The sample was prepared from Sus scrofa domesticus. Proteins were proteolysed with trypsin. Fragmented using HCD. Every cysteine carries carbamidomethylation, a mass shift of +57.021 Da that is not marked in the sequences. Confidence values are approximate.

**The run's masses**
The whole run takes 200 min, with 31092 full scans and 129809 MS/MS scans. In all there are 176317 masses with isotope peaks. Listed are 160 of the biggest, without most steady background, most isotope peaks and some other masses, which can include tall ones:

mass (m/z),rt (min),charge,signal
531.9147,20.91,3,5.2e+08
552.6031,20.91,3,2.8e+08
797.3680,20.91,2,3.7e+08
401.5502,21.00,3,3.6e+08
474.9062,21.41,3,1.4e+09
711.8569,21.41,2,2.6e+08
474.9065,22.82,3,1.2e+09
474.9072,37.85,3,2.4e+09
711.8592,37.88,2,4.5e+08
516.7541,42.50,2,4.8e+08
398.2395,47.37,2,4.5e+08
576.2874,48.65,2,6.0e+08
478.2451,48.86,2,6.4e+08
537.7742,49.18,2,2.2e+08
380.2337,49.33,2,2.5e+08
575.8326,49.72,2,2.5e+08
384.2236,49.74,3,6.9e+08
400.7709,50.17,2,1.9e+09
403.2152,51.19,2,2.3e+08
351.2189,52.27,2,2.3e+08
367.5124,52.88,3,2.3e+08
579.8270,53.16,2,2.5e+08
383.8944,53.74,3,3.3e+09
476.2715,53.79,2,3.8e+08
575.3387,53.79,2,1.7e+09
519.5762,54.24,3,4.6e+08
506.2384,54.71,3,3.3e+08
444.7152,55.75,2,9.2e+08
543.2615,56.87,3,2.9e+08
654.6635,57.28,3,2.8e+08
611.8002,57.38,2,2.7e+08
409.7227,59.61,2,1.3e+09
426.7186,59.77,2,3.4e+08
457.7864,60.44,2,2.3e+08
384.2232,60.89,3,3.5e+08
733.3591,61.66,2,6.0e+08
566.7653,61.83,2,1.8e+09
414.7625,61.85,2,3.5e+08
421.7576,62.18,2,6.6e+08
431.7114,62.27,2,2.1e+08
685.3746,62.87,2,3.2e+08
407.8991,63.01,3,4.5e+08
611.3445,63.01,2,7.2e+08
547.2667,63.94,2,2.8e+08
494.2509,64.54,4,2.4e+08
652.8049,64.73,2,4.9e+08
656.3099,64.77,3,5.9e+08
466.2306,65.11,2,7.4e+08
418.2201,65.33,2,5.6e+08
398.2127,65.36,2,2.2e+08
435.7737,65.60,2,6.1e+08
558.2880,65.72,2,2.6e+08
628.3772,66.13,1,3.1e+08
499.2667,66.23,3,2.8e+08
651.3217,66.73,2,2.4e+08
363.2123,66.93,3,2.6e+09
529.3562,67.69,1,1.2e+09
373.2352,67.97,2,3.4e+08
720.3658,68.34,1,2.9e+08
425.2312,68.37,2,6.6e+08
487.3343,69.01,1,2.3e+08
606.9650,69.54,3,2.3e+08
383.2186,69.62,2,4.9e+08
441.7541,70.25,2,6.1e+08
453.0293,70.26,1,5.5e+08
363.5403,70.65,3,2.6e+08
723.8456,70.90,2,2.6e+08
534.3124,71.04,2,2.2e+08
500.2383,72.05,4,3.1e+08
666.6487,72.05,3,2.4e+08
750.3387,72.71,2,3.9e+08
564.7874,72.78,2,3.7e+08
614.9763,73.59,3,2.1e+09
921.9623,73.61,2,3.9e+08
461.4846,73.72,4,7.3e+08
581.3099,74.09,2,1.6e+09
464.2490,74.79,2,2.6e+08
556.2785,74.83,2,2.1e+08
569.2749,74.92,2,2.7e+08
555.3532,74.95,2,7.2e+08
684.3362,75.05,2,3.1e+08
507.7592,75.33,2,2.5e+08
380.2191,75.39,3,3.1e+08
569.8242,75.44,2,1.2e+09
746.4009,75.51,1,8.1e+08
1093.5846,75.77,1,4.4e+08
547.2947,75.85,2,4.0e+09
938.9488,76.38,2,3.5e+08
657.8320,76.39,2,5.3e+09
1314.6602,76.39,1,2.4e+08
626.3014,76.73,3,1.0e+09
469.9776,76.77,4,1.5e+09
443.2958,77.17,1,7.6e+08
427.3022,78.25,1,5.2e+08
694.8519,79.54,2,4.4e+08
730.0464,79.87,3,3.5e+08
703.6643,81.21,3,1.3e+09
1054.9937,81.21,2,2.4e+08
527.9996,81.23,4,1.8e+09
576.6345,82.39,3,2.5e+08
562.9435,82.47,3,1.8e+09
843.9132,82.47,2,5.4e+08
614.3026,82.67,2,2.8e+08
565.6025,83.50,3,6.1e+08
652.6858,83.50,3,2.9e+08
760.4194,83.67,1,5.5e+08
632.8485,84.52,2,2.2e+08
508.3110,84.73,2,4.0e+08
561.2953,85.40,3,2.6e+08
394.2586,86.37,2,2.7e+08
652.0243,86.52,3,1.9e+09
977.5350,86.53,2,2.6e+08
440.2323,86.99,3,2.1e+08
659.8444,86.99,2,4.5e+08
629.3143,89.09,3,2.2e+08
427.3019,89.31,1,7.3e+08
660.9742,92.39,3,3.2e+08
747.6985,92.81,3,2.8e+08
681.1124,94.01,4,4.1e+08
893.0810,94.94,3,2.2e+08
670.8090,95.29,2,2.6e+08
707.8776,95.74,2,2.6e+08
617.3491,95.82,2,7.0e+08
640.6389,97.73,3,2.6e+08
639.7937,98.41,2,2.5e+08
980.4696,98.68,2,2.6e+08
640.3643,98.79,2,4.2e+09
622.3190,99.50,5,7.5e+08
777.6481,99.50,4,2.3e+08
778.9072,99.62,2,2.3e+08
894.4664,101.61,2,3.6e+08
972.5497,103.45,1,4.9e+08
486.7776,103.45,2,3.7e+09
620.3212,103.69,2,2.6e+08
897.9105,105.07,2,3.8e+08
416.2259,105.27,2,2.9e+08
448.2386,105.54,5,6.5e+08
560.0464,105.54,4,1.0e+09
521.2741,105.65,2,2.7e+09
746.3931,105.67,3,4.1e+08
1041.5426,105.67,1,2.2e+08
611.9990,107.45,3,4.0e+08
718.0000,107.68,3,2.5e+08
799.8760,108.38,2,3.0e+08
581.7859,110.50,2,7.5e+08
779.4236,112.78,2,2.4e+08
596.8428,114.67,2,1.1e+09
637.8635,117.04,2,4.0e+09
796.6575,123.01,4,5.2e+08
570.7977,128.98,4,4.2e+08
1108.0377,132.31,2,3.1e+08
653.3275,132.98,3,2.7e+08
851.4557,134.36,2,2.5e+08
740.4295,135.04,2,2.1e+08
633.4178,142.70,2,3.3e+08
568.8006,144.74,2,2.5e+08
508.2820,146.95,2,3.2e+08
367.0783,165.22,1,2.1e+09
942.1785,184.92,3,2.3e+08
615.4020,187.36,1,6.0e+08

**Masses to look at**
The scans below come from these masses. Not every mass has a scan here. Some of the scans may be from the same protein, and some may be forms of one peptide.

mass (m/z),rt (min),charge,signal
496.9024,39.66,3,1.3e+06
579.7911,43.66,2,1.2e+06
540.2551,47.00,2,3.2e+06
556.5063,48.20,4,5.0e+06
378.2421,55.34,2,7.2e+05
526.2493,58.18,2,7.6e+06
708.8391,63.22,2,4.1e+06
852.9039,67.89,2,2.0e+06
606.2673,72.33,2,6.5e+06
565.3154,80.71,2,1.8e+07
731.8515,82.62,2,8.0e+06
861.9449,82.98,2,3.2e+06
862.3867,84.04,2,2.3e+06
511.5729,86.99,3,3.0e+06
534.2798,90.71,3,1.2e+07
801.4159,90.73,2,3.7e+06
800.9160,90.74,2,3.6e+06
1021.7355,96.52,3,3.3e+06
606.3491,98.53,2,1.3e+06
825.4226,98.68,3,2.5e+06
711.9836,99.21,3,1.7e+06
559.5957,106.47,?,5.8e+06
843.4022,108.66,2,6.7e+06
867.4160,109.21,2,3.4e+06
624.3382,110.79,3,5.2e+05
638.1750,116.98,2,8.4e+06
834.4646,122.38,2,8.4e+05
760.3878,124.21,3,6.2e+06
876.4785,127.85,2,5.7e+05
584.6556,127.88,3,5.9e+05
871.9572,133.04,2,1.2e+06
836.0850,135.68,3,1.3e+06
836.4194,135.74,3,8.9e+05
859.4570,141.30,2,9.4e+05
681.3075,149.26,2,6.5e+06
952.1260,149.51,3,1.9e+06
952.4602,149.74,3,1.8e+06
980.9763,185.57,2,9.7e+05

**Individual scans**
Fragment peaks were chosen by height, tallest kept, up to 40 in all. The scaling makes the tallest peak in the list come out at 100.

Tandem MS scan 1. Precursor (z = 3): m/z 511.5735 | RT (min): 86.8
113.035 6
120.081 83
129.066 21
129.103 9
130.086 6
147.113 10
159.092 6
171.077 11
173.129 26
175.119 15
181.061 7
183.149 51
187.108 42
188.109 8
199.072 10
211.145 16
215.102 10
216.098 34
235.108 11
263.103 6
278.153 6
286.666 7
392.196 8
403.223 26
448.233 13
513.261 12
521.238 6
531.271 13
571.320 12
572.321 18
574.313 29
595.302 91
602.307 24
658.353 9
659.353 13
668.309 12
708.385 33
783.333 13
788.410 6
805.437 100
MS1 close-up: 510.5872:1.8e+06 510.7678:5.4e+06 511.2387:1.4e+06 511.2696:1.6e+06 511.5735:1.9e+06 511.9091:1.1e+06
Rank 1: RMVGSAFDFENMK as its M+1 isotope [secure]
Source protein: Rab GDP dissociation inhibitor (GDI1, A0A287BJD1)
Peak annotations:
* 120.08 = Imm-F
* 129.10 = y1-H2O
* 130.09 = y1-NH3
* 147.11 = y1
* 216.10 = GSA internal
* 278.15 = y2
* 392.20 = y3
* 513.26 = b5-H2O
* 521.24 = y4
* 531.27 = b5
* 574.31 = a6
* 602.31 = b6
* 668.31 = y5
* 783.33 = y6

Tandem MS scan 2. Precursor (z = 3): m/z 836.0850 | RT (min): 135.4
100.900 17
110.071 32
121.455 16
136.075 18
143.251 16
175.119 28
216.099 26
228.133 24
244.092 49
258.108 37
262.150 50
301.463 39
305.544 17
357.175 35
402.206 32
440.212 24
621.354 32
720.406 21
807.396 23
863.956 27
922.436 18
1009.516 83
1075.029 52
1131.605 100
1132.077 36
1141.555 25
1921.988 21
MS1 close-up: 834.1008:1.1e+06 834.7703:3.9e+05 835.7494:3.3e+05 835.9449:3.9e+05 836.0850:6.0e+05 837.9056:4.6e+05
Rank 1: NELMYQLEQDRDLQAILQER as its M+1 isotope [probable]
Source protein: ATP-dependent RNA helicase A (DHX9, A0A8D1SV51)
Peak annotations:
* 136.08 = Imm-Y
* 175.12 = y1
* 216.10 = a2
* 244.09 = b2
* 357.18 = b3
* 621.35 = y10++
* 863.96 = y14++
* 1009.52 = y16++
* 1075.03 = y17++

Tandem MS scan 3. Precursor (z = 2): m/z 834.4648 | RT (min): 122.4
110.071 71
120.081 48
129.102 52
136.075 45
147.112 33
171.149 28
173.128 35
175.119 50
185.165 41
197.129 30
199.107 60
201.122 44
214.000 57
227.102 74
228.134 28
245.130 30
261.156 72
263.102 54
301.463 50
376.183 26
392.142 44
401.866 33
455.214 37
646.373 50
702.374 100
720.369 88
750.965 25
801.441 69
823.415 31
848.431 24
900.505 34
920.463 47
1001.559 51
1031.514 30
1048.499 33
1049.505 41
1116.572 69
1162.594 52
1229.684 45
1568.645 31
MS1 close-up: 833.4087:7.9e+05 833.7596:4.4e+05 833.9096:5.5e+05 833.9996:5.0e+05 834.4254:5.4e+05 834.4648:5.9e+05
Rank 1: LVPELDTVVPLESTR [secure]
Source protein: Propionyl-CoA carboxylase beta chain, mitochondrial (PCCB, P79384)
Peak annotations:
* 175.12 = y1
* 185.17 = a2
* 455.21 = PELD internal
* 702.37 = y6
* 801.44 = y7
* 900.51 = y8
* 1001.56 = y9
* 1116.57 = y10
* 1229.68 = y11

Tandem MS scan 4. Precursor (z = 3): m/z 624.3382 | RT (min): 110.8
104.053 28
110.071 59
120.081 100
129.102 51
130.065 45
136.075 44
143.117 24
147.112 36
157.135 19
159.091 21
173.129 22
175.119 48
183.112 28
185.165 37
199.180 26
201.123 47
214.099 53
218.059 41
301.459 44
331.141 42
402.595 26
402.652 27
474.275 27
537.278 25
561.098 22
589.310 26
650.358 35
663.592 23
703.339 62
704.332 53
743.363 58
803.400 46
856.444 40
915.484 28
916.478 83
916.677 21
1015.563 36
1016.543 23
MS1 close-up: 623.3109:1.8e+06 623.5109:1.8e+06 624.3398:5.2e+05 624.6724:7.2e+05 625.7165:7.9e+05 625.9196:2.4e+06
Rank 1: KVQSDGQIVLVDDWIR [secure]
Source protein: ATP-dependent RNA helicase A (DHX9, A0A8D1SV51)
Peak annotations:
* 159.09 = Imm-W
* 175.12 = y1
* 474.28 = y3
* 589.31 = y4
* 704.33 = y5
* 743.36 = b7
* 803.40 = y6
* 856.44 = b8
* 916.48 = y7
* 1015.56 = y8

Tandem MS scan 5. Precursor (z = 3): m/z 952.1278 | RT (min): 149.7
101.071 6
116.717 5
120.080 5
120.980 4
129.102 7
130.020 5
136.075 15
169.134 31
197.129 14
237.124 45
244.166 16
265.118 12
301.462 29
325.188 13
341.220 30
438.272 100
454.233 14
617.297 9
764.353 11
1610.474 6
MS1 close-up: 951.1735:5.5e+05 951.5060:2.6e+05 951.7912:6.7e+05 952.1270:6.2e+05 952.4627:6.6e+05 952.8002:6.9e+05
Rank 1: TYPVQEYFLEDCIQMTHFIPPPK as its M+1 isotope [uncertain]
Source protein: ATP-dependent RNA helicase A (DHX9, A0A8D1SV51), if the peptide is right
Peak annotations:
* 101.07 = Imm-Q
* 120.08 = Imm-F
* 129.10 = y1-H2O
* 136.08 = Imm-Y
* 169.13 = PV-CO internal
* 197.13 = PV internal
* 237.12 = a2
* 244.17 = y2
* 265.12 = b2
* 325.19 = PVQ internal
* 341.22 = y3
* 438.27 = y4
* 454.23 = PVQE internal
* 617.30 = PVQEY internal

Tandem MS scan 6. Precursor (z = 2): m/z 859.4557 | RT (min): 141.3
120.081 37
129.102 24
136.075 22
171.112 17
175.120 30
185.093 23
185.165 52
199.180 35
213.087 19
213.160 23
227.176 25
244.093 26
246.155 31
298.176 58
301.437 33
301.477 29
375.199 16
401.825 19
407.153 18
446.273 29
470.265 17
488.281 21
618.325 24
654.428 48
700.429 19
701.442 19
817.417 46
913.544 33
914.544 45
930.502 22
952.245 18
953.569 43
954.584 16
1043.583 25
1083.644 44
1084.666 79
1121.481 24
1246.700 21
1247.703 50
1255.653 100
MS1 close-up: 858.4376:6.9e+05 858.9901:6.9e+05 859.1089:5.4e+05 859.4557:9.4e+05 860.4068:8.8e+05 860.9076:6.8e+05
Rank 1: TTLFPDLLAQGN(deam)ASLR [probable]
Source protein: CD276 antigen (CD276, A0A287AY78)
Peak annotations:
* 120.08 = Imm-F
* 175.12 = y1
* 185.09 = b2-H2O
* 244.09 = GN(deam)A internal
* 298.18 = b3-H2O
* 446.27 = y4
* 618.33 = y6
* 817.42 = y8
* 930.50 = y9
* 1043.58 = y10
* 1255.65 = y12

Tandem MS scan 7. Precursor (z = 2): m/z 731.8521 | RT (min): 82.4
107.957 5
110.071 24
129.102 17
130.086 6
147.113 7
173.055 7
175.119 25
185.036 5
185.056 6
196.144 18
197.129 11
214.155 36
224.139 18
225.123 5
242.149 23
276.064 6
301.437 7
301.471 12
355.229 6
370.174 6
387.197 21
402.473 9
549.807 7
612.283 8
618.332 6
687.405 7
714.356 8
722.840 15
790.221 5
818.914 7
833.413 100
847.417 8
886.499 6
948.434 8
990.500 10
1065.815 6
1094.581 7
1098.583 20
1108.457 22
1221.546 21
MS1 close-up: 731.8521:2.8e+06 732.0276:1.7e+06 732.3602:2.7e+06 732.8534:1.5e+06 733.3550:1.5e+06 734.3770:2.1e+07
Rank 1: QLICDPSYVPDR [secure]
Source protein: Rab GDP dissociation inhibitor (GDI1, A0A287BJD1)
Peak annotations:
* 175.12 = y1
* 197.13 = VP internal
* 214.16 = a2
* 224.14 = b2-H2O
* 225.12 = b2-NH3
* 242.15 = b2
* 276.06 = CD internal
* 355.23 = b3
* 370.17 = y3-NH3
* 387.20 = y3
* 612.28 = b5-H2O
* 722.84 = precursor-H2O++
* 833.41 = y7
* 948.43 = y8
* 1108.46 = y9
* 1221.55 = y10

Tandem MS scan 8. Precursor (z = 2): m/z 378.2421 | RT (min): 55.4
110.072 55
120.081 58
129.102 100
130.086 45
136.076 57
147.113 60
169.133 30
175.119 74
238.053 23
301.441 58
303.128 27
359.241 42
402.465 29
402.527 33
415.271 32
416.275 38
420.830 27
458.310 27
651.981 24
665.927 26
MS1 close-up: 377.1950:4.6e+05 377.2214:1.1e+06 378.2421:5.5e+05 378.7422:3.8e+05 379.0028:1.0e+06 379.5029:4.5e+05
Rank 1: no reliable match

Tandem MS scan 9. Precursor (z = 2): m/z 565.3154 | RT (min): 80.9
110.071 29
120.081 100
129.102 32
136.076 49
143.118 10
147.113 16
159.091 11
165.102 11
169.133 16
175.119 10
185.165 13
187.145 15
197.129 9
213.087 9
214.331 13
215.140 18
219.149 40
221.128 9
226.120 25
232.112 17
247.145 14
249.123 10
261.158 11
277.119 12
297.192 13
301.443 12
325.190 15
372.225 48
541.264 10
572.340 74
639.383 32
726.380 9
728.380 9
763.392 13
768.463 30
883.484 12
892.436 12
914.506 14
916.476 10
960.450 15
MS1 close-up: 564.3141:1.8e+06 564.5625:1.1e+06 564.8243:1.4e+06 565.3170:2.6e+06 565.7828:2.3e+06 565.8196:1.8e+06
Rank 1: VFDPVPAGVTK [secure]
Source protein: ATP-dependent RNA helicase A (DHX9, A0A8D1SV51)
Peak annotations:
* 120.08 = Imm-F
* 129.10 = y1-H2O
* 147.11 = y1
* 219.15 = a2
* 226.12 = PAG internal
* 247.15 = b2
* 325.19 = VPAG internal
* 572.34 = y6
* 726.38 = b7
* 768.46 = y8
* 883.48 = y9

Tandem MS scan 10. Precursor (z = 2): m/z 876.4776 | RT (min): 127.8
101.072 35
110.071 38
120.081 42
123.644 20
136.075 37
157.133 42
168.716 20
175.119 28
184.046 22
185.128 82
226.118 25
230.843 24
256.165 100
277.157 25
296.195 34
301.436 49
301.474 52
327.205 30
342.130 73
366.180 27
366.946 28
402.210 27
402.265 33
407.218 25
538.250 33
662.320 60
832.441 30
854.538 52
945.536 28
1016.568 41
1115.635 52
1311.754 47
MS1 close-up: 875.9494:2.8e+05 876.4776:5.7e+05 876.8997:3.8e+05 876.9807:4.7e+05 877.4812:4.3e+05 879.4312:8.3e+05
Rank 1: VPEDPVVALVGTDATLR [probable]
Source protein: CD276 antigen (CD276, A0A287AY78)
Peak annotations:
* 175.12 = y1
* 296.20 = PVV internal
* 342.13 = PED internal
* 538.25 = b5
* 832.44 = y8
* 945.54 = y9
* 1016.57 = y10
* 1115.64 = y11
* 1311.75 = y13

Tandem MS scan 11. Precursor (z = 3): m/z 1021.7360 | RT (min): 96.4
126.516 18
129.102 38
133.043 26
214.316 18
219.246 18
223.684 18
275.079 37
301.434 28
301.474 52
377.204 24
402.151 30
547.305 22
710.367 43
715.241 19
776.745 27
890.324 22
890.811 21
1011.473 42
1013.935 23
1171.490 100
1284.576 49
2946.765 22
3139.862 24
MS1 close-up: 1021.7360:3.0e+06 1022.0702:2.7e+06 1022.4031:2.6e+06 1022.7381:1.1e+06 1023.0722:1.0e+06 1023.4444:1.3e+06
Rank 1: DKDDDGSEDDDANCNLICGDEYGLETK [probable]
Source protein: ATP-dependent RNA helicase A (DHX9, A0A8D1SV51)
Peak annotations:
* 129.10 = y1-H2O
* 133.04 = Imm-C(cam)
* 275.08 = NC internal
* 377.20 = y3
* 547.31 = y5
* 710.37 = y6
* 715.24 = b7-H2O
* 776.75 = b14++
* 890.32 = b16++
* 1011.47 = y9
* 1171.49 = y10
* 1284.58 = y11

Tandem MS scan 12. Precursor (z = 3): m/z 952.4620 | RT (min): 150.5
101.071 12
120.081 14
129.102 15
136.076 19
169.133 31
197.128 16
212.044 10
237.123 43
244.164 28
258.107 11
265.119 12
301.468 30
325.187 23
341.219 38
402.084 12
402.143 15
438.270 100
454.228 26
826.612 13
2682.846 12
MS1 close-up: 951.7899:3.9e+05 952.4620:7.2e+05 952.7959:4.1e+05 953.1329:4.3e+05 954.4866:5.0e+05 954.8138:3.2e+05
Rank 1: TYPVQEYFLEDCIQMTHFIPPPK as its M+2 isotope [uncertain]
Source protein: ATP-dependent RNA helicase A (DHX9, A0A8D1SV51), if the peptide is right
Peak annotations:
* 101.07 = Imm-Q
* 120.08 = Imm-F
* 129.10 = y1-H2O
* 136.08 = Imm-Y
* 169.13 = PV-CO internal
* 197.13 = PV internal
* 237.12 = a2
* 244.16 = y2
* 258.11 = QE internal
* 265.12 = b2
* 325.19 = PVQ internal
* 341.22 = y3
* 438.27 = y4
* 454.23 = PVQE internal

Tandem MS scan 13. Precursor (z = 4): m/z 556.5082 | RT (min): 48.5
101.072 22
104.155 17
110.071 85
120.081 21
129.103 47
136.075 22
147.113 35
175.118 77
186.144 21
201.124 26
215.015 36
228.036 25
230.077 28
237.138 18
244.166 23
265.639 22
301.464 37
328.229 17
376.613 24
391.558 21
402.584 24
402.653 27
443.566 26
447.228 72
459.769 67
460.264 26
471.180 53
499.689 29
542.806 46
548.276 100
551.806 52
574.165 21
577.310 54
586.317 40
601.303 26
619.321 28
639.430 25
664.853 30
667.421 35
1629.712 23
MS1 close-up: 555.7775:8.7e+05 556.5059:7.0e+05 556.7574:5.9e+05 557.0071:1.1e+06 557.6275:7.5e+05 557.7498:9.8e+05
Rank 1: unidentified

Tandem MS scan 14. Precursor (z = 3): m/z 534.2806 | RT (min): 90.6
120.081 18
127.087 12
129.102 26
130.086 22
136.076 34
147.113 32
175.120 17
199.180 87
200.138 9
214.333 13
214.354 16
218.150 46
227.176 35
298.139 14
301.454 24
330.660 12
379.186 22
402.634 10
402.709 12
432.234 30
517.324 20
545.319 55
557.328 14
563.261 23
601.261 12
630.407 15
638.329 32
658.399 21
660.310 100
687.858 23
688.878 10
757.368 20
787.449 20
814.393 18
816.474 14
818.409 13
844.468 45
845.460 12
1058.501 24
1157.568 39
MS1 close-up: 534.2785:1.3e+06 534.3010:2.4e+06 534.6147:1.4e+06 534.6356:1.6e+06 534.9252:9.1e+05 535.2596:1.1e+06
Rank 1: RFQLLEGPPEAMGR [secure]
Source protein: Rab GDP dissociation inhibitor (GDI1, A0A287BJD1)
Peak annotations:
* 120.08 = Imm-F
* 175.12 = y1
* 298.14 = PEA internal
* 330.66 = y6++
* 379.19 = y7++
* 432.23 = b3
* 517.32 = a4
* 545.32 = b4
* 563.26 = y5
* 630.41 = a5
* 658.40 = b5
* 660.31 = y6
* 757.37 = y7
* 787.45 = b6
* 814.39 = y8
* 816.47 = a7
* 844.47 = b7

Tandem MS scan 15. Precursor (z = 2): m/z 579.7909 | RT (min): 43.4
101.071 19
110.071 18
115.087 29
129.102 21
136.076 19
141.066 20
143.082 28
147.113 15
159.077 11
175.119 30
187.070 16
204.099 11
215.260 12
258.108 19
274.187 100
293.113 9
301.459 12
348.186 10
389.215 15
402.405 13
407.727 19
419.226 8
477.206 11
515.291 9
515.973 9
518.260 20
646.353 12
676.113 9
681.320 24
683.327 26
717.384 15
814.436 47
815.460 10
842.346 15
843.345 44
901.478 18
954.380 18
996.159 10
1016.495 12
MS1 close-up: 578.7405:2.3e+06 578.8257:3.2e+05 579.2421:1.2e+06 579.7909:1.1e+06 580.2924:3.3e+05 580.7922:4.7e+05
Rank 1: AADSPANLAGGSK [secure]
Source protein: WASH complex subunit 2A (LOC100522401, A0A4X1VE07)
Peak annotations:
* 115.09 = a2
* 129.10 = y1-H2O
* 143.08 = b2
* 147.11 = y1
* 258.11 = b3
* 348.19 = y4
* 407.73 = y9++
* 419.23 = y5
* 515.29 = y6-NH3
* 646.35 = y7
* 717.38 = y8
* 814.44 = y9
* 901.48 = y10
* 1016.50 = y11

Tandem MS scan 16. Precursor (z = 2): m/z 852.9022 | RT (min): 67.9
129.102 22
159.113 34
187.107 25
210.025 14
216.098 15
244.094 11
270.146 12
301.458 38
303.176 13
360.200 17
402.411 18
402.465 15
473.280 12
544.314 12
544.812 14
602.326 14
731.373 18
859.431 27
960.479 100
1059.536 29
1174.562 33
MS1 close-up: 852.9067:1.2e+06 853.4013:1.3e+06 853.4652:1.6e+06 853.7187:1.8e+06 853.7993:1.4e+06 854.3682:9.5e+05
Rank 1: SVTNEDVTQEELGGAR [secure]
Source protein: Propionyl-CoA carboxylase beta chain, mitochondrial (PCCB, P79384)
Peak annotations:
* 159.11 = a2
* 187.11 = b2
* 216.10 = TN internal
* 244.09 = NE internal
* 270.15 = b3-H2O
* 303.18 = y3
* 360.20 = y4
* 473.28 = y5
* 602.33 = y6
* 731.37 = y7
* 859.43 = y8
* 960.48 = y9
* 1059.54 = y10
* 1174.56 = y11

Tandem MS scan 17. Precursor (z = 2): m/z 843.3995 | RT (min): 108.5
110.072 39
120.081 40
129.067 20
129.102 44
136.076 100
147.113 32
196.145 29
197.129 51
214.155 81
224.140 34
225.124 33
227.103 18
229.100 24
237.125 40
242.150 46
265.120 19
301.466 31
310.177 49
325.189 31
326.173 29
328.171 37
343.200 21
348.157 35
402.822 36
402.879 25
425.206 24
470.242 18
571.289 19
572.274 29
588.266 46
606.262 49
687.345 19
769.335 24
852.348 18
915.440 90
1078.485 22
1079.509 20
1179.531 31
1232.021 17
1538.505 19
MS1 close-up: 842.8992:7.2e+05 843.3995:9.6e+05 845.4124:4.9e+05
Rank 1: QLTYTYPMVYDYK as its M+1 isotope [secure]
Source protein: Deoxyribonuclease-2-alpha (DNASE2, O62855)
Peak annotations:
* 129.10 = y1-H2O
* 136.08 = Imm-Y
* 147.11 = y1
* 214.16 = a2
* 224.14 = b2-H2O
* 225.12 = b2-NH3
* 229.10 = PM internal
* 237.13 = TY-CO internal
* 242.15 = b2
* 265.12 = TY internal
* 310.18 = y2
* 325.19 = b3-H2O
* 326.17 = b3-NH3
* 328.17 = PMV internal
* 343.20 = b3
* 425.21 = y3
* 588.27 = y4
* 606.26 = PMVYD internal
* 687.35 = y5
* 915.44 = y7
* 1078.49 = y8
* 1079.51 = b9-H2O
* 1179.53 = y9

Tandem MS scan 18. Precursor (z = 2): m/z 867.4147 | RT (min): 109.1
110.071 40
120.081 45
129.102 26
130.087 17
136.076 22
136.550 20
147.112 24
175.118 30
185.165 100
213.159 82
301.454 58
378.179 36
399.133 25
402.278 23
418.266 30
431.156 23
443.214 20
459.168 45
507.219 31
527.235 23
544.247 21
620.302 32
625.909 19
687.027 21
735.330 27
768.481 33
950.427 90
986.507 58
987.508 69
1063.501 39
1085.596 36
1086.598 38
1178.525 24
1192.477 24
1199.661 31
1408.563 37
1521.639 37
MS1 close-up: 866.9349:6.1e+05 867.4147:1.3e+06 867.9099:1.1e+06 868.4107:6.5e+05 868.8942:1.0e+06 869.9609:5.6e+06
Rank 1: VLLDDDLSQDIECAK [secure]
Source protein: Lysozyme C-2 (P12068)
Peak annotations:
* 129.10 = y1-H2O
* 130.09 = y1-NH3
* 147.11 = y1
* 185.17 = a2
* 213.16 = b2
* 378.18 = y3
* 459.17 = LDDD internal
* 507.22 = y4
* 620.30 = y5
* 735.33 = y6
* 950.43 = y8
* 1063.50 = y9
* 1178.53 = y10
* 1408.56 = y12
* 1521.64 = y13

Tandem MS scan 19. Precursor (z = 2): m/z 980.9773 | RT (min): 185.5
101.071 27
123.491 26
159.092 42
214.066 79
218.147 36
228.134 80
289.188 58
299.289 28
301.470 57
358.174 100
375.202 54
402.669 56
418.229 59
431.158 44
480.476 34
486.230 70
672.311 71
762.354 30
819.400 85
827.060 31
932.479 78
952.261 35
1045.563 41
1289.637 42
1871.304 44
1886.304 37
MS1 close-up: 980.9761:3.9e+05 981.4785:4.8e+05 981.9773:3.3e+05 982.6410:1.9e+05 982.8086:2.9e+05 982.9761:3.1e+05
Rank 1: (pyro)-QFVQWDELLCQLEAAK [secure]
Source protein: Dynactin subunit 3 (DCTN3, F1SEC0)
Peak annotations:
* 101.07 = Imm-Q
* 159.09 = Imm-W
* 218.15 = y2
* 228.13 = VQ internal
* 289.19 = y3
* 358.17 = b3
* 375.20 = FVQ internal
* 418.23 = y4
* 431.16 = WDE internal
* 486.23 = b4
* 672.31 = b5
* 819.40 = y7
* 932.48 = y8
* 1045.56 = y9
* 1289.64 = y11

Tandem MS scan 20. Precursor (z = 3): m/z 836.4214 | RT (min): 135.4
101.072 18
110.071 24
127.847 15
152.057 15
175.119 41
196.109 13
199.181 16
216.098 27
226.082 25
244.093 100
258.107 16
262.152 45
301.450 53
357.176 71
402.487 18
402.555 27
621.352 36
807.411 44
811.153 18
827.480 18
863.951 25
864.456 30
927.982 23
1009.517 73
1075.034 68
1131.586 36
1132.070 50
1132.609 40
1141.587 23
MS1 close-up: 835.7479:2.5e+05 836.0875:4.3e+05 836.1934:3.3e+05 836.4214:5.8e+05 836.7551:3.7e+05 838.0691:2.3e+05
Rank 1: NELMYQLEQDRDLQAILQER as its M+2 isotope [probable]
Source protein: ATP-dependent RNA helicase A (DHX9, A0A8D1SV51)
Peak annotations:
* 101.07 = Imm-Q
* 175.12 = y1
* 216.10 = a2
* 226.08 = b2-H2O
* 244.09 = b2
* 258.11 = EQ internal
* 357.18 = b3
* 621.35 = y10++
* 807.41 = y13++
* 863.95 = y14++
* 864.46 = y14++ isotope
* 927.98 = y15++
* 1009.52 = y16++
* 1075.03 = y17++
* 1131.59 = y18++

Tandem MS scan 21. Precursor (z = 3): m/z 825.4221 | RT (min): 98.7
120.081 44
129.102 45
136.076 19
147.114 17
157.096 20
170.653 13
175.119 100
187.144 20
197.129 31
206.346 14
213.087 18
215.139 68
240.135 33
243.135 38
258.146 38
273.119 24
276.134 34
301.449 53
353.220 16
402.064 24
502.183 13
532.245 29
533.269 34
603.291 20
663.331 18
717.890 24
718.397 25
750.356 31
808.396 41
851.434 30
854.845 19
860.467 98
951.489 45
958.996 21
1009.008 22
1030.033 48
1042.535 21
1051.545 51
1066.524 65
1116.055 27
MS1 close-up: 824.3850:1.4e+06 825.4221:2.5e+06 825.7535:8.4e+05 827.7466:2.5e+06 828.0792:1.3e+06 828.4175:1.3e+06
Rank 1: ELVDDSINNVRKDDPMLLSSGR as its M+1 isotope [probable]
Source protein: Protein-L-isoaspartate(D-aspartate) O-methyltransferase (PCMT1, P80895)
Peak annotations:
* 175.12 = y1
* 215.14 = a2
* 243.14 = b2
* 851.43 = y15++
* 860.47 = y8
* 951.49 = y17++
* 1009.01 = y18++
* 1066.52 = y19++
* 1116.06 = y20++

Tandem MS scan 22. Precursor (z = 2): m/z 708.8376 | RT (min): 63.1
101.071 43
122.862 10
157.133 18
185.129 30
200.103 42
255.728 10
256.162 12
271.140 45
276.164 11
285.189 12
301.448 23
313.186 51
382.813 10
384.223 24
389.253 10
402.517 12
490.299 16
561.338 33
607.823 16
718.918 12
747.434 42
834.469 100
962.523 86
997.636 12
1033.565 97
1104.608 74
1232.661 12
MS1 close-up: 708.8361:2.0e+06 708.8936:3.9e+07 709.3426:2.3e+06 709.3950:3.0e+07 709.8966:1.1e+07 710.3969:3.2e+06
Rank 1: LAEHCVCGLTTR [uncertain]
Source protein: Perilipin-5 (PLIN5, A0A5G2QEF4), if the peptide is right
Peak annotations:
* 157.13 = a2
* 185.13 = b2
* 276.16 = y2
* 490.30 = y4

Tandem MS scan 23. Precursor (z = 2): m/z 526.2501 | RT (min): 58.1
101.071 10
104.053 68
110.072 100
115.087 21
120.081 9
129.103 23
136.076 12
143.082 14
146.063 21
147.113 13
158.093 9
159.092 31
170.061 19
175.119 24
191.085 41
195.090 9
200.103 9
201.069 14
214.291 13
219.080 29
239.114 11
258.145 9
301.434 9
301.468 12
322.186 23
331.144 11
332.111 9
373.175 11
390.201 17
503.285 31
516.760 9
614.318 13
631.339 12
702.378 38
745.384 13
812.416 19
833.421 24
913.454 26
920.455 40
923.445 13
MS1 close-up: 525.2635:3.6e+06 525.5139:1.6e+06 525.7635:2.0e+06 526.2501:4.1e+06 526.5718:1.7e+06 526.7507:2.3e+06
Rank 1: MSMAQLNEK [secure]
Source protein: ATP-dependent RNA helicase A (DHX9, A0A8D1SV51)
Peak annotations:
* 101.07 = Imm-Q
* 104.05 = Imm-M
* 129.10 = y1-H2O
* 147.11 = y1
* 191.09 = a2
* 200.10 = AQ internal
* 201.07 = b2-H2O
* 219.08 = b2
* 258.15 = y2-H2O
* 331.14 = MAQ internal
* 332.11 = b3-H2O
* 373.18 = y3-NH3
* 390.20 = y3
* 503.29 = y4
* 614.32 = y5-NH3
* 631.34 = y5
* 702.38 = y6
* 833.42 = y7
* 920.46 = y8

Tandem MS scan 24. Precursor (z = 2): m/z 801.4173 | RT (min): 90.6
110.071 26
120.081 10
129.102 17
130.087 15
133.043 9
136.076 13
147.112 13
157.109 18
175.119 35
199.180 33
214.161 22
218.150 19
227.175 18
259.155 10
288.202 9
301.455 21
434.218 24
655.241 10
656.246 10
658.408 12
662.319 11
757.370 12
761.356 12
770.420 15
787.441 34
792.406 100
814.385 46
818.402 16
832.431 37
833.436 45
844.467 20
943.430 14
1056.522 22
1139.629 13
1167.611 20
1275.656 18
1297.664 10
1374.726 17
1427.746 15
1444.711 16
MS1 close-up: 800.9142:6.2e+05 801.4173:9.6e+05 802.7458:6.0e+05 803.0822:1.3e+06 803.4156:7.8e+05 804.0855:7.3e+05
Rank 1: RFQLLEGPPEAMGR as its M+1 isotope [secure]
Source protein: Rab GDP dissociation inhibitor (GDI1, A0A287BJD1)
Peak annotations:
* 120.08 = Imm-F
* 157.11 = y1-H2O
* 175.12 = y1
* 199.18 = LL-CO internal
* 227.18 = LL internal
* 434.22 = y4
* 658.41 = b5
* 757.37 = y7
* 770.42 = b6-NH3
* 787.44 = b6
* 792.41 = precursor-NH3++
* 814.39 = y8
* 844.47 = b7
* 943.43 = y9
* 1056.52 = y10
* 1167.61 = b10
* 1297.66 = y12
* 1444.71 = y13

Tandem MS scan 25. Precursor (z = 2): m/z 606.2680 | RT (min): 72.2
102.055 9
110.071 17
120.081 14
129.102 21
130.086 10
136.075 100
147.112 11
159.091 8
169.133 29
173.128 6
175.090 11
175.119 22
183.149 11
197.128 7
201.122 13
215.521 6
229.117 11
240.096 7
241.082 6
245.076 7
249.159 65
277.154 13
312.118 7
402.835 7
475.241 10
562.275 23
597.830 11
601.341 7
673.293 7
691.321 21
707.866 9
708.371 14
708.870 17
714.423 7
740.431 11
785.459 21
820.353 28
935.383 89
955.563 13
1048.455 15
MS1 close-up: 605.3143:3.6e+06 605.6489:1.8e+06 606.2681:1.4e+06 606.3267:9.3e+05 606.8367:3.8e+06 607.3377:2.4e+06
Rank 1: YLDEESGGWR [secure]
Source protein: Deoxyribonuclease-2-alpha (DNASE2, O62855)
Peak annotations:
* 102.06 = Imm-E
* 136.08 = Imm-Y
* 159.09 = Imm-W
* 175.12 = y1
* 201.12 = LD-CO internal
* 229.12 = LD internal
* 245.08 = DE internal
* 249.16 = a2
* 277.15 = b2
* 475.24 = y4
* 562.28 = y5
* 673.29 = y6-H2O
* 691.32 = y6
* 820.35 = y7
* 935.38 = y8
* 1048.46 = y9

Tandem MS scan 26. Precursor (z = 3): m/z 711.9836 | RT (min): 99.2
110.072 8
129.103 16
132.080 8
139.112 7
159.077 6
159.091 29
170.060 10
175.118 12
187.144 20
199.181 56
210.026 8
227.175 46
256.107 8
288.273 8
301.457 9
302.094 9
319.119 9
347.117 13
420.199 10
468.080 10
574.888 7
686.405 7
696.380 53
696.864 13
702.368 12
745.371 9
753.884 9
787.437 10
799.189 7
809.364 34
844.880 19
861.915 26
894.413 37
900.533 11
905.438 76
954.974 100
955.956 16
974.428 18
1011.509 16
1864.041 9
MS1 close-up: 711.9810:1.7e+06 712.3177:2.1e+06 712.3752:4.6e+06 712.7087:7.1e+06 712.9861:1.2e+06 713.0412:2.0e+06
Rank 1: WCVAPERPWTCVGDMNR [probable]
Source protein: Deoxyribonuclease-2-alpha (DNASE2, O62855)
Peak annotations:
* 159.09 = Imm-W
* 175.12 = y1
* 319.12 = a2
* 347.12 = b2
* 420.20 = y3
* 809.36 = y13++
* 844.88 = y14++
* 894.41 = y15++
* 974.43 = y16++

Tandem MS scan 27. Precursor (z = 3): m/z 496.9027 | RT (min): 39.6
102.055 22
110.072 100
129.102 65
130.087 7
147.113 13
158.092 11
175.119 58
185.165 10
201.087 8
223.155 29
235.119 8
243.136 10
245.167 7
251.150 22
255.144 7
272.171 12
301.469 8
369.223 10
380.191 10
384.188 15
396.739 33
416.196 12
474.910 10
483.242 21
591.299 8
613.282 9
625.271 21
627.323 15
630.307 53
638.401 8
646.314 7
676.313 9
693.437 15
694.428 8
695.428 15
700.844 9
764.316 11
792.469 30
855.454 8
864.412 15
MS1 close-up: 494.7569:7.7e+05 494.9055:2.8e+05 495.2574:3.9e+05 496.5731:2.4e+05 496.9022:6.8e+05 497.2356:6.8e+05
Rank 1: HLEMNPHFGNHR [secure]
Source protein: ATP-dependent RNA helicase A (DHX9, A0A8D1SV51)
Peak annotations:
* 102.06 = Imm-E
* 110.07 = Imm-H
* 158.09 = y1-NH3
* 175.12 = y1
* 223.16 = a2
* 235.12 = PH internal
* 251.15 = b2
* 380.19 = b3
* 384.19 = y6++
* 483.24 = y4
* 613.28 = y5-NH3
* 625.27 = b5
* 630.31 = y5
* 676.31 = y11++
* 864.41 = y7

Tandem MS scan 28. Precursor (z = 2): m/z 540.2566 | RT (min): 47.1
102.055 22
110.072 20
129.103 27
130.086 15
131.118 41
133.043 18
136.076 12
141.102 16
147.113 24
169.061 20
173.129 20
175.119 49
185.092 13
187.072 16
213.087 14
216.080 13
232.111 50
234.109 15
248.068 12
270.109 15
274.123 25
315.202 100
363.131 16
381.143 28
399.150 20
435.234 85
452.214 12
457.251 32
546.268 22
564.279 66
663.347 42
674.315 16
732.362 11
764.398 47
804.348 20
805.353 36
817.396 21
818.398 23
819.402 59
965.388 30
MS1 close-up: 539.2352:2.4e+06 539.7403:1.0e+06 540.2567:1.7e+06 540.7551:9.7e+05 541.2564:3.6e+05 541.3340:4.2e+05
Rank 1: EGETVEPYR [probable]
Source protein: ATP-dependent RNA helicase A (DHX9, A0A8D1SV51)
Peak annotations:
* 102.06 = a1
* 136.08 = Imm-Y
* 169.06 = b2-H2O
* 175.12 = y1
* 187.07 = b2
* 399.15 = b4-H2O
* 435.23 = y3
* 546.27 = y4-H2O
* 564.28 = y4
* 663.35 = y5
* 764.40 = y6

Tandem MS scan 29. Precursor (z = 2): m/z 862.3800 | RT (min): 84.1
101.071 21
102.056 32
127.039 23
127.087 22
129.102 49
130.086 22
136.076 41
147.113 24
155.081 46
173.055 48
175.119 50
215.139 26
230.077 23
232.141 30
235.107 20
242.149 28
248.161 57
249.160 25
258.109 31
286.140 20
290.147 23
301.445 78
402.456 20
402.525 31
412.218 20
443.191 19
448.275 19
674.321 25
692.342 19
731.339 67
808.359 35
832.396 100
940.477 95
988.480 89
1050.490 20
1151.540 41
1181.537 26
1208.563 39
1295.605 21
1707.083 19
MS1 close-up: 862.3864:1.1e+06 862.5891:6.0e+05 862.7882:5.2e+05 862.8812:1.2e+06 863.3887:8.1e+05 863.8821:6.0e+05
Rank 1: AENNSGYGVTGPTWDR [probable]
Source protein: ATP-dependent RNA helicase A (DHX9, A0A8D1SV51)
Peak annotations:
* 102.06 = Imm-E
* 136.08 = Imm-Y
* 175.12 = y1
* 290.15 = y2
* 674.32 = y5
* 731.34 = y6
* 832.40 = y7
* 988.48 = y9
* 1151.54 = y10
* 1208.56 = y11
* 1295.61 = y12

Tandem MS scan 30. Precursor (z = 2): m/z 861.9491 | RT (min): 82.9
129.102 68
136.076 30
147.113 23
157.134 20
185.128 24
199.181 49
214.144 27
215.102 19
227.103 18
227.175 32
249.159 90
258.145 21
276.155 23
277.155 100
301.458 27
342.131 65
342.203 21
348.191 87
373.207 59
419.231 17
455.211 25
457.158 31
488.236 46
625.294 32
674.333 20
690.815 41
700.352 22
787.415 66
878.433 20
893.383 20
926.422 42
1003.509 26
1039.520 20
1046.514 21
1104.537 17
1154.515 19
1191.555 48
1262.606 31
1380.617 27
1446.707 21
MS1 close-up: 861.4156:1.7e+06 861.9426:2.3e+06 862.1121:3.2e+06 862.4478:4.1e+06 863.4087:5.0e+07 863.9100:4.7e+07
Rank 1: YIAIASTTVETAEPEK [probable]
Source protein: Rab GDP dissociation inhibitor (GDI1, A0A287BJD1)
Peak annotations:
* 129.10 = y1-H2O
* 136.08 = Imm-Y
* 147.11 = y1
* 157.13 = IA-CO internal
* 185.13 = IA internal
* 227.10 = EP internal
* 249.16 = a2
* 258.15 = y2-H2O
* 276.16 = y2
* 277.16 = b2
* 348.19 = b3
* 373.21 = y3
* 674.33 = y6
* 1003.51 = y9
* 1104.54 = y10
* 1191.56 = y11
* 1262.61 = y12
* 1446.71 = y14

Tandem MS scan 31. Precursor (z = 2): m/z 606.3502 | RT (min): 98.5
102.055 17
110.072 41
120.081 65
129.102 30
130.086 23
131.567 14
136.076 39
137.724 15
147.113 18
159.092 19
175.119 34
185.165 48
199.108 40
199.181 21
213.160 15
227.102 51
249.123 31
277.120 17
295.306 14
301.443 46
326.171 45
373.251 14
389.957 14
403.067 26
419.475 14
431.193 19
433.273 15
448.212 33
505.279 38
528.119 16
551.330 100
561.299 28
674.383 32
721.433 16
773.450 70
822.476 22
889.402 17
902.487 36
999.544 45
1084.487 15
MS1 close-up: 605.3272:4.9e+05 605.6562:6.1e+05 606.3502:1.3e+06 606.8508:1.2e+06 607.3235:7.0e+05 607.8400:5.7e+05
Rank 1: LVPEVLLSGER [secure]
Source protein: Integrin alpha-7 (A0A480J1R5)
Peak annotations:
* 102.06 = Imm-E
* 175.12 = y1
* 185.17 = a2
* 213.16 = b2
* 326.17 = VPE internal
* 431.19 = y4-NH3
* 448.21 = y4
* 561.30 = y5
* 674.38 = y6
* 773.45 = y7
* 902.49 = y8
* 999.54 = y9

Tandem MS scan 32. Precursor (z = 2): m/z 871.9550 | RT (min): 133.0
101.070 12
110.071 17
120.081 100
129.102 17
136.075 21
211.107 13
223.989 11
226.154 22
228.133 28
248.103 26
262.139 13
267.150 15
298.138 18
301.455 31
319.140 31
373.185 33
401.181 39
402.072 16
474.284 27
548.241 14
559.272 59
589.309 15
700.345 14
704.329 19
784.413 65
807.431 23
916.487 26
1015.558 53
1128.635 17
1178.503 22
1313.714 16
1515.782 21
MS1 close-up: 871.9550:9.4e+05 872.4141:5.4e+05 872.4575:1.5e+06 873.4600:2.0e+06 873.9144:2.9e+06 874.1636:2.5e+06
Relative to scan 4, this peptide measures about 128.10 Da lighter. Shared peaks include that scan's y3, y4, y5, y7 and y8.
Rank 1: VQSDGQIVLVDDWIR [secure]
Source protein: ATP-dependent RNA helicase A (DHX9, A0A8D1SV51)
Peak annotations:
* 101.07 = Imm-Q
* 211.11 = b2-NH3
* 228.13 = b2
* 298.14 = b3-NH3
* 474.28 = y3
* 589.31 = y4
* 704.33 = y5
* 916.49 = y7
* 1015.56 = y8
* 1128.64 = y9
* 1313.71 = y11
* 1515.78 = y13

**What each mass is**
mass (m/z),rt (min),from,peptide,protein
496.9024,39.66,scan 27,HLEMNPHFGNHR,DHX9
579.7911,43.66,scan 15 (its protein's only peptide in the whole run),AADSPANLAGGSK,WASH complex subunit 2A (A0A4X1VE07) (rests on one peptide)
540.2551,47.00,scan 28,EGETVEPYR,DHX9
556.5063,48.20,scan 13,unknown,-
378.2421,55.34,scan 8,unknown,-
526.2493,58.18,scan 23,MSMAQLNEK,DHX9
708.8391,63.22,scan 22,LAEHCVCGLTTR (only a guess),"PLIN5, if the peptide is right"
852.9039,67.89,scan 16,SVTNEDVTQEELGGAR,PCCB
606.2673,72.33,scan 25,YLDEESGGWR,DNASE2
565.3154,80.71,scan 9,VFDPVPAGVTK,DHX9
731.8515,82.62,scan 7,QLICDPSYVPDR,GDI1
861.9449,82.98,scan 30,YIAIASTTVETAEPEK,GDI1
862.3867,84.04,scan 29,AENNSGYGVTGPTWDR,DHX9
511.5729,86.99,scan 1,RMVGSAFDFENMK as its M+1 isotope,GDI1
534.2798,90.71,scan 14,RFQLLEGPPEAMGR,GDI1
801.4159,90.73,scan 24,RFQLLEGPPEAMGR as its M+1 isotope,GDI1
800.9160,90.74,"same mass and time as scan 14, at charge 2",RFQLLEGPPEAMGR,GDI1
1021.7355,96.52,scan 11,DKDDDGSEDDDANCNLICGDEYGLETK,DHX9
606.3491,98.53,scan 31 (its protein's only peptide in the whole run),LVPEVLLSGER,Integrin alpha-7 (A0A480J1R5) (rests on one peptide)
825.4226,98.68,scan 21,ELVDDSINNVRKDDPMLLSSGR as its M+1 isotope,PCMT1
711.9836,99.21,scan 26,WCVAPERPWTCVGDMNR,DNASE2
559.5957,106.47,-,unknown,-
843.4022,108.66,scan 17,QLTYTYPMVYDYK as its M+1 isotope,DNASE2
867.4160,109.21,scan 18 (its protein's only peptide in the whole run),VLLDDDLSQDIECAK,Lysozyme C-2 (P12068) (rests on one peptide)
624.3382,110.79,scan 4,KVQSDGQIVLVDDWIR,DHX9
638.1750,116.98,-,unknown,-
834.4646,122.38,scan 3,LVPELDTVVPLESTR,PCCB
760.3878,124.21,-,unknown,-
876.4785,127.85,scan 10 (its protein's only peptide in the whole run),VPEDPVVALVGTDATLR,CD276 (rests on one peptide)
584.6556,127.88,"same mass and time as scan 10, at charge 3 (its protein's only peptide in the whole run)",VPEDPVVALVGTDATLR,CD276 (rests on one peptide)
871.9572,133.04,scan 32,VQSDGQIVLVDDWIR,DHX9
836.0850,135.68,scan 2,NELMYQLEQDRDLQAILQER as its M+1 isotope,DHX9
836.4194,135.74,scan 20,NELMYQLEQDRDLQAILQER as its M+2 isotope,DHX9
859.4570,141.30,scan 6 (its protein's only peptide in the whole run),TTLFPDLLAQGN(deam)ASLR,CD276 (rests on one peptide)
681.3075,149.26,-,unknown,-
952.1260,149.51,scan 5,TYPVQEYFLEDCIQMTHFIPPPK as its M+1 isotope (uncertain),"DHX9, if the peptide is right"
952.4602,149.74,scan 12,TYPVQEYFLEDCIQMTHFIPPPK as its M+2 isotope (uncertain),"DHX9, if the peptide is right"
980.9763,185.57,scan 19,(pyro)-QFVQWDELLCQLEAAK,DCTN3

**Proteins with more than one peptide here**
- Scans 1, 7, 14, 24 and 30: 4 peptides of Rab GDP dissociation inhibitor (GDI1, A0A287BJD1). These scans cover residues 118-131, 393-404, 463-478 and 537-549 of its 561 residues.
- Scans 2, 4, 9, 11, 20, 23, 27, 28, 29 and 32: 9 peptides of ATP-dependent RNA helicase A (DHX9, A0A8D1SV51). These scans cover residues 122-137, 263-271, 362-381, 591-626, 665-676, 694-704 and 1070-1085 of its 1408 residues. Scans 5 and 12 may belong here too.
- Scans 3 and 16: 2 peptides of Propionyl-CoA carboxylase beta chain, mitochondrial (PCCB, P79384). These scans cover residues 233-248 and 298-312 of its 539 residues.
- Scans 6 and 10: 2 peptides of CD276 antigen (CD276, A0A287AY78). These scans cover residues 75-91 and 135-150 of its 581 residues.
- Scans 17, 25 and 26: 3 peptides of Deoxyribonuclease-2-alpha (DNASE2, O62855). These scans cover residues 56-65, 175-187 and 300-316 of its 364 residues.